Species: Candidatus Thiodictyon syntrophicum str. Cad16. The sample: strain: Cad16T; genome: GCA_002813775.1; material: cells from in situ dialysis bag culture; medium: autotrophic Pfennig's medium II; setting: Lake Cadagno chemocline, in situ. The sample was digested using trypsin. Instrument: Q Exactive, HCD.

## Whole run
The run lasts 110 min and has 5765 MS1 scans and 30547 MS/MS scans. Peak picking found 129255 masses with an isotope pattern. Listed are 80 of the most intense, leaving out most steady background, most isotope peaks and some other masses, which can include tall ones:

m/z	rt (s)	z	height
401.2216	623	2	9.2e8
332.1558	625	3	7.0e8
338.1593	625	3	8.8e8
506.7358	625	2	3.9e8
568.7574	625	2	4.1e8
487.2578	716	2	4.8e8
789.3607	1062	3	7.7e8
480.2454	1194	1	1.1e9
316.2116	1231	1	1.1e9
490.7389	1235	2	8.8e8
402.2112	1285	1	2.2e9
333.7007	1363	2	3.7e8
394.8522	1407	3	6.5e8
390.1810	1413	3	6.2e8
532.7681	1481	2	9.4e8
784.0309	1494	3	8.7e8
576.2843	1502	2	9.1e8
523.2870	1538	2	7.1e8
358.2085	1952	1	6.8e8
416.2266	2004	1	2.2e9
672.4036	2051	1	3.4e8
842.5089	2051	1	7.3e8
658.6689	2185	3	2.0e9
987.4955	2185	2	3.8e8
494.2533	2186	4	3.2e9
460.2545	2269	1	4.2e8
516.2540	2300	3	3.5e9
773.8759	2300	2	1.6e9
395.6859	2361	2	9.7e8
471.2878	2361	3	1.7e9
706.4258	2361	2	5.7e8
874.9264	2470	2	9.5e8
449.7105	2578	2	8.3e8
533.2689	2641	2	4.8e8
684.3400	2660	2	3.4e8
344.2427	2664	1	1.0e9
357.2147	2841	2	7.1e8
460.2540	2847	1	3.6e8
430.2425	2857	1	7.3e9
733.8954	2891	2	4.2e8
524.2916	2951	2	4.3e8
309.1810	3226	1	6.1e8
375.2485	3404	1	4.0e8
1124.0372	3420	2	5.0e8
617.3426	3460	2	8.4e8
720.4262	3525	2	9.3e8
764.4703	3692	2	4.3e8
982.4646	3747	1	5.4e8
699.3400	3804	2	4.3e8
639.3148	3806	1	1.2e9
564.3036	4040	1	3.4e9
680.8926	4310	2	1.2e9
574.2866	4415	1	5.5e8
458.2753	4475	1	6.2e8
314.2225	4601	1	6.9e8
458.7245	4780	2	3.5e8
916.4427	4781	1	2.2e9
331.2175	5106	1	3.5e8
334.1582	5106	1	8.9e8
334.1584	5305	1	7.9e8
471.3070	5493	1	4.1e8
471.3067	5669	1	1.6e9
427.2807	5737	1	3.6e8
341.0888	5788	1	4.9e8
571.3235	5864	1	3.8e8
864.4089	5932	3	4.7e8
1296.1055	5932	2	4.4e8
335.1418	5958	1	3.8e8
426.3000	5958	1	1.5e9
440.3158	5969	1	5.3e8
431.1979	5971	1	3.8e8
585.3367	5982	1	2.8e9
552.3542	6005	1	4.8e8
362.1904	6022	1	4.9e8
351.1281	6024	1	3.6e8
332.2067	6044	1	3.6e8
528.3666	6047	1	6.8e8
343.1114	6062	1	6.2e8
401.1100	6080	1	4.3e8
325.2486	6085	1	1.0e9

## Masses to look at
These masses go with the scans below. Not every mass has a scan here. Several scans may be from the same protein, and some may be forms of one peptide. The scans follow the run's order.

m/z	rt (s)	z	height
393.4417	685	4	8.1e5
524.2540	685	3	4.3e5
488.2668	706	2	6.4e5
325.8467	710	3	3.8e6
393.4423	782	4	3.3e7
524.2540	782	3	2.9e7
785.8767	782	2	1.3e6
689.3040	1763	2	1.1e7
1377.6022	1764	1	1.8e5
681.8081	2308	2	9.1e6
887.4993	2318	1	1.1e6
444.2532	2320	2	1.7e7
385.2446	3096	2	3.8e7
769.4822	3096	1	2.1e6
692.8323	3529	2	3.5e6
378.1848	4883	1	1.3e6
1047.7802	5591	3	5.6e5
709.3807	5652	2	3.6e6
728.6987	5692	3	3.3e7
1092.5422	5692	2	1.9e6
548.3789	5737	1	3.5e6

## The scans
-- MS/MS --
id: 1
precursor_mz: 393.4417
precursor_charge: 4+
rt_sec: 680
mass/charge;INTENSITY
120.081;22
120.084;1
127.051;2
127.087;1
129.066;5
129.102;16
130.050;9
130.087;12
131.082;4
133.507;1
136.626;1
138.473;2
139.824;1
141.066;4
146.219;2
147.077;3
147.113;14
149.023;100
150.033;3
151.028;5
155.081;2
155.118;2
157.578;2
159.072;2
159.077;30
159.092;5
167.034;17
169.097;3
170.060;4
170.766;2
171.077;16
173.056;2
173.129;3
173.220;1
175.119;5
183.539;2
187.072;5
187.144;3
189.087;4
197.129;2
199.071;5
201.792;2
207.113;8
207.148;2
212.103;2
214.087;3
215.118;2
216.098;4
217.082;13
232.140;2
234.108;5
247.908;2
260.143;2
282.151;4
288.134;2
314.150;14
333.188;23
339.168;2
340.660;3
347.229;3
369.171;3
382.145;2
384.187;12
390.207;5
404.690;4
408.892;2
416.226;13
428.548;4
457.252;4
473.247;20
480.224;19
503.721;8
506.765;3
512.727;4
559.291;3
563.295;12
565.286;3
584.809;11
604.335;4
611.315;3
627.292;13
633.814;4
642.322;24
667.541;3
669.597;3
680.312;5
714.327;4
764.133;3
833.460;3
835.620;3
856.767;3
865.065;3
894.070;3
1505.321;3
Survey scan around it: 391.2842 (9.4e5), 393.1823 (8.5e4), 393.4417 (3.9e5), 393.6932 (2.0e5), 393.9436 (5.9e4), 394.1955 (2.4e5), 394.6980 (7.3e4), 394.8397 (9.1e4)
Best candidate: TDADGVRHDGAESLK, probability 99%
Protein: Adenylyl-sulfate reductase subunit alpha (THSYN_16400, A0A2K8UBE1, Candidatus Thiodictyon)
Peaks accounted for:
129.102	y1-H2O
130.087	y1-NH3
147.113	y1
189.087	a2
199.071	b2-H2O
217.082	b2
347.229	y3
390.207	y11+++
428.548	y12+++
503.721	b10-H2O++
506.765	y9++
512.727	b10++
584.809	y11++
604.335	y6
633.814	y12-NH3++
642.322	y12++

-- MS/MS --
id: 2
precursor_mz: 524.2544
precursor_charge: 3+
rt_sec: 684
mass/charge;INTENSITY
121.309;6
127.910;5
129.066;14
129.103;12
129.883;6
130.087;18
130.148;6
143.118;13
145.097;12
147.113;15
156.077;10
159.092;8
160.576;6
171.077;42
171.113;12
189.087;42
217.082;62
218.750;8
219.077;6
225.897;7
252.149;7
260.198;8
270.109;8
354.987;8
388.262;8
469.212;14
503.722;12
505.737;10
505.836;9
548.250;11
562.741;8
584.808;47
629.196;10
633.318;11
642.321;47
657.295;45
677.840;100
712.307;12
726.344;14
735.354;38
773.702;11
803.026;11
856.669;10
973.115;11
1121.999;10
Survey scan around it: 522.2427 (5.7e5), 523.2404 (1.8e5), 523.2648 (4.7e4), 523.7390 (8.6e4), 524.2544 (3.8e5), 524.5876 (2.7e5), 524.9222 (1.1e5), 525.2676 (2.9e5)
Same neutral mass as scan 1, in a different charge state and at about the same time. Shared peaks include scan 1's b2, y1, y11++ and y12++.
Best candidate: TDADGVRHDGAESLK, probability 99%
Protein: Adenylyl-sulfate reductase subunit alpha (THSYN_16400, A0A2K8UBE1, Candidatus Thiodictyon)
Peaks accounted for:
129.066	int GA
129.103	y1-H2O
130.087	y1-NH3
147.113	y1
189.087	a2
217.082	b2
260.198	y2
270.109	b3-H2O
503.722	b10-H2O++
548.250	b11++
584.808	y11++
633.318	y12-H2O++
642.321	y12++
677.840	y13++
726.344	y14-H2O++
735.354	y14++

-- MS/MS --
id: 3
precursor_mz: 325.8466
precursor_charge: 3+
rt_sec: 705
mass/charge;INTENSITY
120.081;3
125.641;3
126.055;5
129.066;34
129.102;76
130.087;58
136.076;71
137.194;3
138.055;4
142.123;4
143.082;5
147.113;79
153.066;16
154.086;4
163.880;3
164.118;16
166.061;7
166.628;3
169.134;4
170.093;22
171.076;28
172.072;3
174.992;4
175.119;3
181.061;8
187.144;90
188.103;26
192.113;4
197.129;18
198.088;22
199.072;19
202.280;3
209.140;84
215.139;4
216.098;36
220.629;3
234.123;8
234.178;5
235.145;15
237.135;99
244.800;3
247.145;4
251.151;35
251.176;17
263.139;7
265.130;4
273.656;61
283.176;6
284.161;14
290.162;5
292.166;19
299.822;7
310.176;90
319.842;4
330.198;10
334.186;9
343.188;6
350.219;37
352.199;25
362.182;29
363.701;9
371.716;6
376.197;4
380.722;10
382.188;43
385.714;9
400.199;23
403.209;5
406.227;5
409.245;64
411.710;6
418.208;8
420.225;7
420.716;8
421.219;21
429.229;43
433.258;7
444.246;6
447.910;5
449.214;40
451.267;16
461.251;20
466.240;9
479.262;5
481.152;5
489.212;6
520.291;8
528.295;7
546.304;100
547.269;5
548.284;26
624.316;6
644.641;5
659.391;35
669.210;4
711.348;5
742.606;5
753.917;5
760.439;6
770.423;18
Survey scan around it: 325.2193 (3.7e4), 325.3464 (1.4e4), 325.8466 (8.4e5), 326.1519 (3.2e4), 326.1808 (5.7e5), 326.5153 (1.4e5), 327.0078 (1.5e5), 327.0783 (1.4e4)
Best candidate: TNTIHVYK, probability 99%
Protein: Adenylyl-sulfate reductase subunit alpha (THSYN_16400, A0A2K8UBE1, Candidatus Thiodictyon)
Peaks accounted for:
129.102	y1-H2O
130.087	y1-NH3
136.076	Imm-Y
147.113	y1
188.103	a2
198.088	b2-H2O
199.072	b2-NH3
216.098	b2
273.656	y4++
292.166	y2-H2O
310.176	y2
319.842	prec-H2O+++
330.198	y5++
334.186	int TIH-H2O
350.219	int IHV
352.199	int TIH
371.716	y6-H2O++
380.722	y6++
400.199	int HVY
409.245	y3
429.229	y7-NH3++
451.267	int TIHV
466.240	int NTIH
528.295	y4-H2O
546.304	y4
659.391	y5
760.439	y6

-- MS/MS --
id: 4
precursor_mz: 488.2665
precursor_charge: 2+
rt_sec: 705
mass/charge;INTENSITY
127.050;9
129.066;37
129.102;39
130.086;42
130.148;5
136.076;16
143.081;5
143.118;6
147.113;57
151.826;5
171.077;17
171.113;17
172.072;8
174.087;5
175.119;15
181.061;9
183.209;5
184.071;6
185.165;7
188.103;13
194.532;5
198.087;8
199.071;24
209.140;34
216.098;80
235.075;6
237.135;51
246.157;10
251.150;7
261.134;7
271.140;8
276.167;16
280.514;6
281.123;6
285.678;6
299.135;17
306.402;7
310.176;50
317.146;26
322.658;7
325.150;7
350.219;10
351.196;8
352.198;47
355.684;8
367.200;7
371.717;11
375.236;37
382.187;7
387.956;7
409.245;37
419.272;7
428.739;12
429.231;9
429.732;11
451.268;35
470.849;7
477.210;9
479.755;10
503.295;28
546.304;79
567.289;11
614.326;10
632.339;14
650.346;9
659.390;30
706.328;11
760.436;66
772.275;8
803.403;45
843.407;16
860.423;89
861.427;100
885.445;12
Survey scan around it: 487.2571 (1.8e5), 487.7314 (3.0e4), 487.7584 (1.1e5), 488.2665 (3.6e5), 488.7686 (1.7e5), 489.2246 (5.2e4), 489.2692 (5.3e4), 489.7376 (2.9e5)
Same neutral mass as scan 3, at another charge and at about the same time. The peaks in common include that scan's b2, y1, y2, y3, y4, y5 and y6.
Best candidate: TNTIHVYK, probability 99%
Protein: Adenylyl-sulfate reductase subunit alpha (THSYN_16400, A0A2K8UBE1, Candidatus Thiodictyon)
Peaks accounted for:
129.102	y1-H2O
130.086	y1-NH3
136.076	Imm-Y
147.113	y1
188.103	a2
198.087	b2-H2O
199.071	b2-NH3
216.098	b2
299.135	b3-H2O
310.176	y2
317.146	b3
350.219	int IHV
352.198	int TIH
371.717	y6-H2O++
409.245	y3
428.739	y7-H2O++
429.231	y7-NH3++
451.268	int TIHV
479.755	prec-NH3++
546.304	y4
567.289	b5
659.390	y5
760.436	y6

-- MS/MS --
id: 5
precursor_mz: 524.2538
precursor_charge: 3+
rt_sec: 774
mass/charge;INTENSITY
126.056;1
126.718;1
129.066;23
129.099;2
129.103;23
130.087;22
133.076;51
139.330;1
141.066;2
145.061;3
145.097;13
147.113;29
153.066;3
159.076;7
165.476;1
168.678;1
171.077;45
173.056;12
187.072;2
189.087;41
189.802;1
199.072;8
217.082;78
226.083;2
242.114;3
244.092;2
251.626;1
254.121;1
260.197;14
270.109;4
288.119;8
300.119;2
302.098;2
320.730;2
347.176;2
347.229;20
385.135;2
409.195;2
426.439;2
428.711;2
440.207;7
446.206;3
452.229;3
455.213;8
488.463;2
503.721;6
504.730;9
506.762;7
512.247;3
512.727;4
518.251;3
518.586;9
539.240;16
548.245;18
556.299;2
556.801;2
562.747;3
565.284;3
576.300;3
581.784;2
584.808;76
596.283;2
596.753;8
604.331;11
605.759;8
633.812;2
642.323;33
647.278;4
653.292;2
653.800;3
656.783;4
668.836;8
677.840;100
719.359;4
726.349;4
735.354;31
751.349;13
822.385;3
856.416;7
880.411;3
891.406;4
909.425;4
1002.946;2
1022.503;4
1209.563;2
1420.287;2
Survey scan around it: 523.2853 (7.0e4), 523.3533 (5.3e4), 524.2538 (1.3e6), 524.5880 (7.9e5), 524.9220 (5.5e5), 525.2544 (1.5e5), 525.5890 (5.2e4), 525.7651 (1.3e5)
The same precursor as scan 2, but 2 min later. Recurring here: that scan's b2, b11++, y1, y2, y11++, y12++, y13++ and y14++.
Best candidate: TDADGVRHDGAESLK, probability 99%
Protein: Adenylyl-sulfate reductase subunit alpha (THSYN_16400, A0A2K8UBE1, Candidatus Thiodictyon)
Peaks accounted for:
129.066	int GA
129.103	y1-H2O
130.087	y1-NH3
145.061	int DG-CO
147.113	y1
159.076	int DA-CO
173.056	int DG
187.072	int DA
189.087	a2
199.072	b2-H2O
217.082	b2
244.092	int ADG
260.197	y2
270.109	b3-H2O
288.119	b3
302.098	int DAD
347.229	y3
385.135	b4-H2O
409.195	int RHD
428.711	y8++
452.229	y13+++
503.721	b10-H2O++
506.762	y9++
512.727	b10++
518.251	prec-H2O+++
539.240	b11-H2O++
548.245	b11++
556.299	y10++
556.801	y10++ M+1
576.300	y11-NH3++
584.808	y11++
604.331	y6
633.812	y12-NH3++
642.323	y12++
647.278	b13-H2O++
668.836	y13-H2O++
677.840	y13++
719.359	y7
726.349	y14-H2O++
735.354	y14++
856.416	y8

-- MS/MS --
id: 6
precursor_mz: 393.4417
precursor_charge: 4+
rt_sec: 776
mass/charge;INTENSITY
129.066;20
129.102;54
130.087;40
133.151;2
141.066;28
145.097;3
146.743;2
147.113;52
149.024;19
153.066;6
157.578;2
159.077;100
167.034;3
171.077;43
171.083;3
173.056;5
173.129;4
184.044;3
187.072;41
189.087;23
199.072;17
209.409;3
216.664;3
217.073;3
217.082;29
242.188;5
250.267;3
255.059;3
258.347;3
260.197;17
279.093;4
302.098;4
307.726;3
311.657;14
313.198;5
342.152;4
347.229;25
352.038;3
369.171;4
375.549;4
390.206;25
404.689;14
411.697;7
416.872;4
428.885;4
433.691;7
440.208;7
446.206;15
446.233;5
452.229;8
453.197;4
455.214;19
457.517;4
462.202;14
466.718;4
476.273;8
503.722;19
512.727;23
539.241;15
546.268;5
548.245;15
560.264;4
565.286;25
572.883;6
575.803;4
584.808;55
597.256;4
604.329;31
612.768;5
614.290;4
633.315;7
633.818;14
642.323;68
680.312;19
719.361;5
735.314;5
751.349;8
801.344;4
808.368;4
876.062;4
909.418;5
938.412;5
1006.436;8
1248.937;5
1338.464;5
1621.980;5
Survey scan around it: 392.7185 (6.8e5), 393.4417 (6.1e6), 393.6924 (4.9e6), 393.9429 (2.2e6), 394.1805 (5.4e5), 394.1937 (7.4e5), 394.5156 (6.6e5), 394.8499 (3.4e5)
The same precursor as scan 1, but 2 min later. Shared peaks include that scan's b2, b10++, y1, y3, y6, y11++, y11+++ and y12++.
Best candidate: TDADGVRHDGAESLK, probability 99%
Protein: Adenylyl-sulfate reductase subunit alpha (THSYN_16400, A0A2K8UBE1, Candidatus Thiodictyon)
Peaks accounted for:
129.066	int GA
129.102	y1-H2O
130.087	y1-NH3
147.113	y1
159.077	int DA-CO
173.056	int DG
187.072	int DA
189.087	a2
199.072	b2-H2O
217.082	b2
242.188	y2-H2O
260.197	y2
302.098	int DAD
313.198	int GVR
342.152	b10+++
347.229	y3
390.206	y11+++
452.229	y13+++
476.273	y4
503.722	b10-H2O++
512.727	b10++
539.241	b11-H2O++
548.245	b11++
575.803	y11-H2O++
584.808	y11++
604.329	y6
612.768	b12++
633.315	y12-H2O++
642.323	y12++
719.361	y7
1006.436	b10-H2O

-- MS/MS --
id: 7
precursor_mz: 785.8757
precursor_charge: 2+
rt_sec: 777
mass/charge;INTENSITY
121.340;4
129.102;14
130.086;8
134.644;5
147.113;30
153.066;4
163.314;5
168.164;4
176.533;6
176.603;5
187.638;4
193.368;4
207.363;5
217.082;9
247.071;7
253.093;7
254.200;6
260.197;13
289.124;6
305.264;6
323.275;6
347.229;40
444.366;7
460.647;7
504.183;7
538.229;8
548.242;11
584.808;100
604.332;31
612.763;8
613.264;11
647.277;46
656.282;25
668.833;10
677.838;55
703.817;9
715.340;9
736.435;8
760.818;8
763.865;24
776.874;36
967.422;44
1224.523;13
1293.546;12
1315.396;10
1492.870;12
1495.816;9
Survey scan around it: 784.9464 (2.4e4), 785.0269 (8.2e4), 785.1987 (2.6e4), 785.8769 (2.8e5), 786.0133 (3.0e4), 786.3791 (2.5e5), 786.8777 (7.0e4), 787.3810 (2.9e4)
Same neutral mass as scan 1, at another charge, but 2 min later. Recurring here: that scan's b2, y1, y3, y6 and y11++.
Best candidate: TDADGVRHDGAESLK, probability 99%
Protein: Adenylyl-sulfate reductase subunit alpha (THSYN_16400, A0A2K8UBE1, Candidatus Thiodictyon)
Peaks accounted for:
129.102	y1-H2O
130.086	y1-NH3
147.113	y1
217.082	b2
253.093	int HD
260.197	y2
347.229	y3
548.242	b11++
584.808	y11++
604.332	y6
612.763	b12++
613.264	b12++ M+1
647.277	b13-H2O++
656.282	b13++
668.833	y13-H2O++
677.838	y13++
703.817	b14-H2O++
715.340	b7
776.874	prec-H2O++
967.422	b9
1224.523	b12
1293.546	b13-H2O

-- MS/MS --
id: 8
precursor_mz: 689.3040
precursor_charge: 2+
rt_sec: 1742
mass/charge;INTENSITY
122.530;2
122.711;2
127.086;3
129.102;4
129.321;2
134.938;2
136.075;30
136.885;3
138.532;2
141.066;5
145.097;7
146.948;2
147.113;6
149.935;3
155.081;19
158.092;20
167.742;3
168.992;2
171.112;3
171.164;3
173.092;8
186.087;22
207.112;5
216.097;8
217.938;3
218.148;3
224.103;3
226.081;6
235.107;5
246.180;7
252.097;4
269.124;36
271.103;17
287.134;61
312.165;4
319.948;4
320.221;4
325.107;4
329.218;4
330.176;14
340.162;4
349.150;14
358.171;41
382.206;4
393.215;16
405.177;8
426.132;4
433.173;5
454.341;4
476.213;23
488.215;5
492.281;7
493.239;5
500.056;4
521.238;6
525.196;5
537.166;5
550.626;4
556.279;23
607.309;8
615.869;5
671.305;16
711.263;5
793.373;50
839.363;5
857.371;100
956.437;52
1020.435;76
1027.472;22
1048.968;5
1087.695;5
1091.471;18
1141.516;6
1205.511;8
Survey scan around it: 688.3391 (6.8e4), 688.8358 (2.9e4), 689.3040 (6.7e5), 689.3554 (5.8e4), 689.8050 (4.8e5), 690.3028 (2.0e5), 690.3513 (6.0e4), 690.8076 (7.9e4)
Best candidate: ATNAYGEDYM(+15.99)VK, probability 99%
Protein: Adenylyl-sulfate reductase subunit alpha (THSYN_16400, A0A2K8UBE1, Candidatus Thiodictyon)
Peaks accounted for:
129.102	y1-H2O
136.075	Imm-Y
145.097	a2
147.113	y1
155.081	b2-H2O
158.092	int NA-CO
173.092	b2
186.087	int NA
207.112	int AY-CO
216.097	int TN
235.107	int AY
246.180	y2
269.124	b3-H2O
287.134	b3
329.218	y3-CH4SO
330.176	a4
340.162	b4-H2O
349.150	int NAY
358.171	b4
393.215	y3
426.132	int DYM(+15.99)
492.281	y4-CH4SO
493.239	a5
521.238	b5
525.196	int DYM(+15.99)V
556.279	y4
607.309	y5-CH4SO
671.305	y5
793.373	y7-CH4SO
839.363	y7-H2O
857.371	y7
956.437	y8-CH4SO
1020.435	y8
1027.472	y9-CH4SO
1091.471	y9
1141.516	y10-CH4SO
1205.511	y10

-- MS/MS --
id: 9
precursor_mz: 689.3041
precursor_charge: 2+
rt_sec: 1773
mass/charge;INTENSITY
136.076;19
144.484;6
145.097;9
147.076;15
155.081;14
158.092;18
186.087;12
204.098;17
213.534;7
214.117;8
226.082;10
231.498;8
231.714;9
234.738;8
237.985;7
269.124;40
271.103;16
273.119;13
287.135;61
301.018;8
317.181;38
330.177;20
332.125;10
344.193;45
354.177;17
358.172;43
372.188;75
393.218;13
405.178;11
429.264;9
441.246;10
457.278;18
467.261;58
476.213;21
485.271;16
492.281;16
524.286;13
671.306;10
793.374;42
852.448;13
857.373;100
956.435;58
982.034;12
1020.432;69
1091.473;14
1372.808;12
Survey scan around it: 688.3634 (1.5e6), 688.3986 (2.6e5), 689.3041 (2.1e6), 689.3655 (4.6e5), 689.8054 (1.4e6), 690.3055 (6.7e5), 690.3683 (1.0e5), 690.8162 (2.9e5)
The same precursor as scan 8. Recurring here: that scan's b3, b4, y3, y5, y7, y8 and y9.
Best candidate: ATNAYGEDYM(+15.99)VK, probability 90%
Protein: Adenylyl-sulfate reductase subunit alpha (THSYN_16400, A0A2K8UBE1, Candidatus Thiodictyon)
Peaks accounted for:
136.076	Imm-Y
145.097	a2
155.081	b2-H2O
269.124	b3-H2O
287.135	b3
330.177	a4
358.172	b4
393.218	y3
492.281	y4-CH4SO
671.306	y5
793.374	y7-CH4SO
857.373	y7
956.435	y8-CH4SO
1020.432	y8
1091.473	y9

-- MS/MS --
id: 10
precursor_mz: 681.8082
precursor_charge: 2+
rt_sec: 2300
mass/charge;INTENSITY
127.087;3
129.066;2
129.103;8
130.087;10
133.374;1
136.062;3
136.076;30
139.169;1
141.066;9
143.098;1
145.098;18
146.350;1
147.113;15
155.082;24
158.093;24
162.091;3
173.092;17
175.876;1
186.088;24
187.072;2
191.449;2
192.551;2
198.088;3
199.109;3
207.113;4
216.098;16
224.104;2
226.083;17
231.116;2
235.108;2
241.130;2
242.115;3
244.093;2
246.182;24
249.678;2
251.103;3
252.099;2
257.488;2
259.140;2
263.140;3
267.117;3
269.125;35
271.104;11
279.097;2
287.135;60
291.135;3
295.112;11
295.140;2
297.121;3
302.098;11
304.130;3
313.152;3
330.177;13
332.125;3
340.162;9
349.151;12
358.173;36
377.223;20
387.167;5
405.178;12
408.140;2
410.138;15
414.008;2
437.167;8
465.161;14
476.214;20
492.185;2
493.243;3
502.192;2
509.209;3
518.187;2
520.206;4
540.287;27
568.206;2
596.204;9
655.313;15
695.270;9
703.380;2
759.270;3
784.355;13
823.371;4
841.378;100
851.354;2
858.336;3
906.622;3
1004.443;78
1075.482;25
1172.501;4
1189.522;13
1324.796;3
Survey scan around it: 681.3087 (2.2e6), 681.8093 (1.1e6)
Best candidate: ATNAYGEDYMVK at M+1, probability 99%
Protein: Adenylyl-sulfate reductase subunit alpha (THSYN_16400, A0A2K8UBE1, Candidatus Thiodictyon)
Peaks accounted for:
129.103	y1-H2O
130.087	y1-NH3
136.076	Imm-Y
145.098	a2
147.113	y1
155.082	b2-H2O
158.093	int NA-CO
173.092	b2
186.088	int NA
187.072	int GE
198.088	int TN-H2O
207.113	int AY-CO
216.098	int TN
231.116	int MV
235.108	int AY
246.182	y2
251.103	int DY-CO
259.140	a3
267.117	int YM-CO
269.125	b3-H2O
279.097	int DY
287.135	b3
295.112	int YM
302.098	int GED
330.177	a4
340.162	b4-H2O
349.151	int NAY
358.173	b4
377.223	y3
408.140	int EDY
410.138	int DYM
465.161	int YGED
509.209	int DYMV
540.287	y4
655.313	y5
784.355	y6
823.371	y7-H2O
841.378	y7
1004.443	y8
1075.482	y9
1172.501	y10-NH3
1189.522	y10

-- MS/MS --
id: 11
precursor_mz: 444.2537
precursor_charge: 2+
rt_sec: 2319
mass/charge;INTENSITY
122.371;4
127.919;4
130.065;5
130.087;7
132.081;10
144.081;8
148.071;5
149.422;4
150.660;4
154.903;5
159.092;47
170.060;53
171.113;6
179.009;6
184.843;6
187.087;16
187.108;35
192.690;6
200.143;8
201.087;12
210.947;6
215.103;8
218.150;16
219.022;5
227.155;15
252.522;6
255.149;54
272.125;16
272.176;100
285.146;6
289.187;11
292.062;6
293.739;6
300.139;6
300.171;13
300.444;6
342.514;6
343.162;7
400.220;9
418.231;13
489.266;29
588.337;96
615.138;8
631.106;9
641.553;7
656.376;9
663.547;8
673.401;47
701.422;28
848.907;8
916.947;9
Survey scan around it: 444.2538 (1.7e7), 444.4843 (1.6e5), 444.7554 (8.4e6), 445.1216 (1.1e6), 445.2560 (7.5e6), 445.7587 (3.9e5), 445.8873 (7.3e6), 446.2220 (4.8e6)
Best candidate: WIVAEAAK, probability 99%
Protein: Adenylyl-sulfate reductase subunit alpha (THSYN_16400, A0A2K8UBE1, Candidatus Thiodictyon)
Peaks accounted for:
130.087	y1-NH3
159.092	Imm-W
171.113	int VA
201.087	int AE
218.150	y2
272.125	int AEA
272.176	a2
289.187	y3
300.171	b2
343.162	int AEAA
400.220	y4-H2O
418.231	y4
489.266	y5
588.337	y6
701.422	y7

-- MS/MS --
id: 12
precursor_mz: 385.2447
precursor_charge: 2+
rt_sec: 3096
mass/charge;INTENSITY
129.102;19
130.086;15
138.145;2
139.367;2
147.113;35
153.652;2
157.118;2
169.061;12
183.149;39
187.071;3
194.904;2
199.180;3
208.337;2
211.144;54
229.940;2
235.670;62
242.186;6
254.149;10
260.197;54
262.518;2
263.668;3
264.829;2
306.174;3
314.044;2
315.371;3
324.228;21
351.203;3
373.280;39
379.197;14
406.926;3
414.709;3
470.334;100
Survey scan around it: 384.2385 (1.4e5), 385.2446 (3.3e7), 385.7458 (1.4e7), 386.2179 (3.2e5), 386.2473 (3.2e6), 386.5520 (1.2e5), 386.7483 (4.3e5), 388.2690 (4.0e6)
Best candidate: EGLPLLK, probability 99%
Protein: Adenylyl-sulfate reductase subunit alpha (THSYN_16400, A0A2K8UBE1, Candidatus Thiodictyon)
Peaks accounted for:
129.102	y1-H2O
130.086	y1-NH3
147.113	y1
169.061	b2-H2O
183.149	int LP-CO
187.071	b2
211.144	int LP
235.670	y4++
242.186	y2-H2O
260.197	y2
324.228	int LPL
373.280	y3
379.197	b4-H2O
470.334	y4

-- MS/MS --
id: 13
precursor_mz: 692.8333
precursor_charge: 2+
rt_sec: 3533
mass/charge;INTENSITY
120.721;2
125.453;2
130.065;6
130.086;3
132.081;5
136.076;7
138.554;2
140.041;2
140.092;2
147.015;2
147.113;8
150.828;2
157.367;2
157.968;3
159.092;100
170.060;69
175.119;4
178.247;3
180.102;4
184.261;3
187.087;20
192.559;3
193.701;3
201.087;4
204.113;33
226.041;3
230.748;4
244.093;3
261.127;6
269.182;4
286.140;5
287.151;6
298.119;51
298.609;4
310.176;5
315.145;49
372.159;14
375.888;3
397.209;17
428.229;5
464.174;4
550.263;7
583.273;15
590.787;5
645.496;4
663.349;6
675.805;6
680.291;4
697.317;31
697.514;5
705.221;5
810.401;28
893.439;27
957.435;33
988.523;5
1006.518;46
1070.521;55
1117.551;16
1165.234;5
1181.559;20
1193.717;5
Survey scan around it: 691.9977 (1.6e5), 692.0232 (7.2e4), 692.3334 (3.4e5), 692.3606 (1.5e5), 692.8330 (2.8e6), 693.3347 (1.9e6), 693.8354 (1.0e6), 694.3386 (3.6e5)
Best candidate: WQIM(+15.99)INGESYK, probability 99%
Protein: Adenylyl-sulfate reductase subunit alpha (THSYN_16400, A0A2K8UBE1, Candidatus Thiodictyon)
Peaks accounted for:
130.086	y1-NH3
136.076	Imm-Y
147.113	y1
159.092	Imm-W
261.127	int IM(+15.99)
287.151	a2
298.119	b2-NH3
310.176	y2
315.145	b2
397.209	y3
428.229	b3
583.273	y5
590.787	y10-H2O++
680.291	y6-NH3
697.317	y6
810.401	y7
893.439	y8-CH4SO
957.435	y8
1006.518	y9-CH4SO
1070.521	y9
1181.559	y10-NH3

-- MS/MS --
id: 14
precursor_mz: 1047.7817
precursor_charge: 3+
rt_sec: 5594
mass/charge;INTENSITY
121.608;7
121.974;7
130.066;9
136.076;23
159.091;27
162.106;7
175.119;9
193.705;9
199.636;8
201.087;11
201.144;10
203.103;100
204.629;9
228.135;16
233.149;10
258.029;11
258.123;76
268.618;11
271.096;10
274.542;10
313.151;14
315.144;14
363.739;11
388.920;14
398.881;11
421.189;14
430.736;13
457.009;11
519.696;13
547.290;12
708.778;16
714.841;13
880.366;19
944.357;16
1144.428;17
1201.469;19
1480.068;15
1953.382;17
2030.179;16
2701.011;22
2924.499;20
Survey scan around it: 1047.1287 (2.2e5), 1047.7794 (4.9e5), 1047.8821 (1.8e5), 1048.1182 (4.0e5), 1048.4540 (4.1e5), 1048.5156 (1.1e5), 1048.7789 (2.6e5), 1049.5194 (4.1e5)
Best candidate: AWYPVWNAGSTYAMAAEAGAEMTM(+15.99)M(+15.99)ENR, probability 20%; or AWYPVWNAGSTYAMAAEAGAEM(+15.99)TMM(+15.99)ENR, probability 20%; or AWYPVWNAGSTYAMAAEAGAEM(+15.99)TM(+15.99)MENR, probability 20%
Protein: Adenylyl-sulfate reductase subunit alpha (THSYN_16400, A0A2K8UBE1, Candidatus Thiodictyon), if the peptide is right
Peaks accounted for under the best match:
136.076	Imm-Y
159.091	Imm-W
175.119	y1
258.123	b2
421.189	b3
880.366	y7-CH4SO
944.357	y7
1144.428	y9
1201.469	y10

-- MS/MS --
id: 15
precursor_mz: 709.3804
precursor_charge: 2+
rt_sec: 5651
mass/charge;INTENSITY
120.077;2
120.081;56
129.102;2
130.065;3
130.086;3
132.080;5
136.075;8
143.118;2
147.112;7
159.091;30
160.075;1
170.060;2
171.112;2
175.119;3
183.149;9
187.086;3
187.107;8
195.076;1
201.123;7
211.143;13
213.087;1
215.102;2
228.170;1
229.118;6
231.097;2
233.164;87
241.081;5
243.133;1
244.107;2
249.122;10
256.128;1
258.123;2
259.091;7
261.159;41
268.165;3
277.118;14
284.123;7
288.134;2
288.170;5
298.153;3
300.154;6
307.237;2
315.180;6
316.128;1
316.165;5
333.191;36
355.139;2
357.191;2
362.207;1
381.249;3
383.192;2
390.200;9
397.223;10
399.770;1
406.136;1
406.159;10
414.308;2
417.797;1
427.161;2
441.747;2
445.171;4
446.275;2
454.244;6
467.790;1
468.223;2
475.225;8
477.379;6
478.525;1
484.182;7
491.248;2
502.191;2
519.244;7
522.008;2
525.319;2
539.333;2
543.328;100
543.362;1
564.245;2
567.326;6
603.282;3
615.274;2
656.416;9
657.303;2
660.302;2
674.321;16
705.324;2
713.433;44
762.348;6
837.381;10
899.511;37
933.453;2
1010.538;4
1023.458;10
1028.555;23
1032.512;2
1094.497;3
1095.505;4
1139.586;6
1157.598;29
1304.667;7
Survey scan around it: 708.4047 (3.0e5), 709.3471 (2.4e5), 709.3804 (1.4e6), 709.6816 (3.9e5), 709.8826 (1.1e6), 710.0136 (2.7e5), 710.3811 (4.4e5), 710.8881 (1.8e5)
Best candidate: LFEEWGLPIWK, probability 99%
Protein: Adenylyl-sulfate reductase subunit alpha (THSYN_16400, A0A2K8UBE1, Candidatus Thiodictyon)
Peaks accounted for:
120.081	Imm-F
129.102	y1-H2O
130.086	y1-NH3
143.118	int GL-CO
147.112	y1
159.091	Imm-W
171.112	int GL
183.149	int LP-CO
211.143	int LP
231.097	int EE-CO
233.164	a2
241.081	int EE-H2O
244.107	int WG
249.122	int FE-CO
259.091	int EE
261.159	b2
268.165	int GLP
277.118	int FE
288.134	int EW-CO
315.180	y2-H2O
316.128	int EW
316.165	y2-NH3
333.191	y2
357.191	int WGL
362.207	a3
381.249	int GLPI
390.200	b3
397.223	int PIW
406.159	int FEE
427.161	int EEW-H2O
441.747	y7-NH3++
445.171	int EEW
446.275	y3
454.244	int WGLP
491.248	a4
502.191	int EEWG
519.244	b4
525.319	y4-H2O
543.328	y4
656.416	y5
705.324	b5
713.433	y6
762.348	b6
899.511	y7
1010.538	y8-H2O
1028.555	y8
1139.586	y9-H2O
1157.598	y9
1304.667	y10

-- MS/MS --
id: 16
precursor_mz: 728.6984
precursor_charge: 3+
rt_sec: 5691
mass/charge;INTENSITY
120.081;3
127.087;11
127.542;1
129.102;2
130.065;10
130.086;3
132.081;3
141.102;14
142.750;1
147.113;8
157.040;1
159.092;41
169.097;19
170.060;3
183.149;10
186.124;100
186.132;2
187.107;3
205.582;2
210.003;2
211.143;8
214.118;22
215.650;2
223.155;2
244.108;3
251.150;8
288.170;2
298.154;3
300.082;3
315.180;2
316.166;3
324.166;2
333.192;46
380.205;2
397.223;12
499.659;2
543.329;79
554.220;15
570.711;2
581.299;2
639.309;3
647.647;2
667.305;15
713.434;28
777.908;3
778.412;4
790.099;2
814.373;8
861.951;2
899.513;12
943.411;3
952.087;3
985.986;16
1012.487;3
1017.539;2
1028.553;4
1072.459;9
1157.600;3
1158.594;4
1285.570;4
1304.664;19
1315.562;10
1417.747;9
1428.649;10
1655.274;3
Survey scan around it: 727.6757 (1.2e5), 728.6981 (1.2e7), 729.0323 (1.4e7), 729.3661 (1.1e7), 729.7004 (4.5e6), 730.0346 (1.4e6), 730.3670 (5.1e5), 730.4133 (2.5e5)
Compared with scan 15, the neutral mass is about 766.33 Da heavier. The peaks in common include that scan's y1, y2, y4, y6, y7, y8, y9 and y10. Moved by the same mass: that scan's b4 to 1285.570 (b11 here).
Best candidate: NVDDSVHLFEEWGLPIWK, probability 99%
Protein: Adenylyl-sulfate reductase subunit alpha (THSYN_16400, A0A2K8UBE1, Candidatus Thiodictyon)
Peaks accounted for:
120.081	Imm-F
129.102	y1-H2O
130.086	y1-NH3
147.113	y1
159.092	Imm-W
169.097	int SV-H2O
183.149	int LP-CO
186.124	a2
187.107	int SV
211.143	int LP
214.118	b2
223.155	int HL-CO
244.108	int WG
251.150	int HL
315.180	y2-H2O
316.166	y2-NH3
324.166	int SVH
333.192	y2
397.223	int PIW
543.329	y4
713.434	y6
777.908	y12++
778.412	y12++ M+1
861.951	y14-H2O++
899.513	y7
985.986	y16++
1028.553	y8
1157.600	y9
1158.594	y9 M+1
1285.570	b11
1304.664	y10
1417.747	y11

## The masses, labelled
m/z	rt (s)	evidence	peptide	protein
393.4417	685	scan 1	TDADGVRHDGAESLK	Adenylyl-sulfate reductase subunit alpha (A0A2K8UBE1)
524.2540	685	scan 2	TDADGVRHDGAESLK	Adenylyl-sulfate reductase subunit alpha (A0A2K8UBE1)
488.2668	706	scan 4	TNTIHVYK	Adenylyl-sulfate reductase subunit alpha (A0A2K8UBE1)
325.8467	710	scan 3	TNTIHVYK	Adenylyl-sulfate reductase subunit alpha (A0A2K8UBE1)
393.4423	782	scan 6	TDADGVRHDGAESLK	Adenylyl-sulfate reductase subunit alpha (A0A2K8UBE1)
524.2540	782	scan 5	TDADGVRHDGAESLK	Adenylyl-sulfate reductase subunit alpha (A0A2K8UBE1)
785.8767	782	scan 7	TDADGVRHDGAESLK	Adenylyl-sulfate reductase subunit alpha (A0A2K8UBE1)
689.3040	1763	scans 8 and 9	ATNAYGEDYM(+15.99)VK	Adenylyl-sulfate reductase subunit alpha (A0A2K8UBE1)
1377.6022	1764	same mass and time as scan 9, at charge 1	ATNAYGEDYM(+15.99)VK	Adenylyl-sulfate reductase subunit alpha (A0A2K8UBE1)
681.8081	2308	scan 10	ATNAYGEDYMVK at M+1	Adenylyl-sulfate reductase subunit alpha (A0A2K8UBE1)
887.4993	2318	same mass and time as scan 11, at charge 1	WIVAEAAK	Adenylyl-sulfate reductase subunit alpha (A0A2K8UBE1)
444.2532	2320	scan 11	WIVAEAAK	Adenylyl-sulfate reductase subunit alpha (A0A2K8UBE1)
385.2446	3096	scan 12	EGLPLLK	Adenylyl-sulfate reductase subunit alpha (A0A2K8UBE1)
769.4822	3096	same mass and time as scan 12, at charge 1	EGLPLLK	Adenylyl-sulfate reductase subunit alpha (A0A2K8UBE1)
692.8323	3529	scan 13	WQIM(+15.99)INGESYK	Adenylyl-sulfate reductase subunit alpha (A0A2K8UBE1)
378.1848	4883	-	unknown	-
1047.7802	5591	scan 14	AWYPVWNAGSTYAMAAEAGAEMTM(+15.99)M(+15.99)ENR (only a guess)	Adenylyl-sulfate reductase subunit alpha (A0A2K8UBE1), if the peptide is right
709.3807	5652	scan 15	LFEEWGLPIWK	Adenylyl-sulfate reductase subunit alpha (A0A2K8UBE1)
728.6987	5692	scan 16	NVDDSVHLFEEWGLPIWK	Adenylyl-sulfate reductase subunit alpha (A0A2K8UBE1)
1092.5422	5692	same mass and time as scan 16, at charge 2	NVDDSVHLFEEWGLPIWK	Adenylyl-sulfate reductase subunit alpha (A0A2K8UBE1)
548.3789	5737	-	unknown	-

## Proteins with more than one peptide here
- Scans 1, 2, 3, 4, 5, 6, 7, 8, 9, 10, 11, 12, 13, 15 and 16: 8 peptides of Adenylyl-sulfate reductase subunit alpha (THSYN_16400, A0A2K8UBE1, Candidatus Thiodictyon). These scans cover residues 110-149, 160-178, 215-222 and 300-311 of its 679 residues. Scan 14 may belong here too.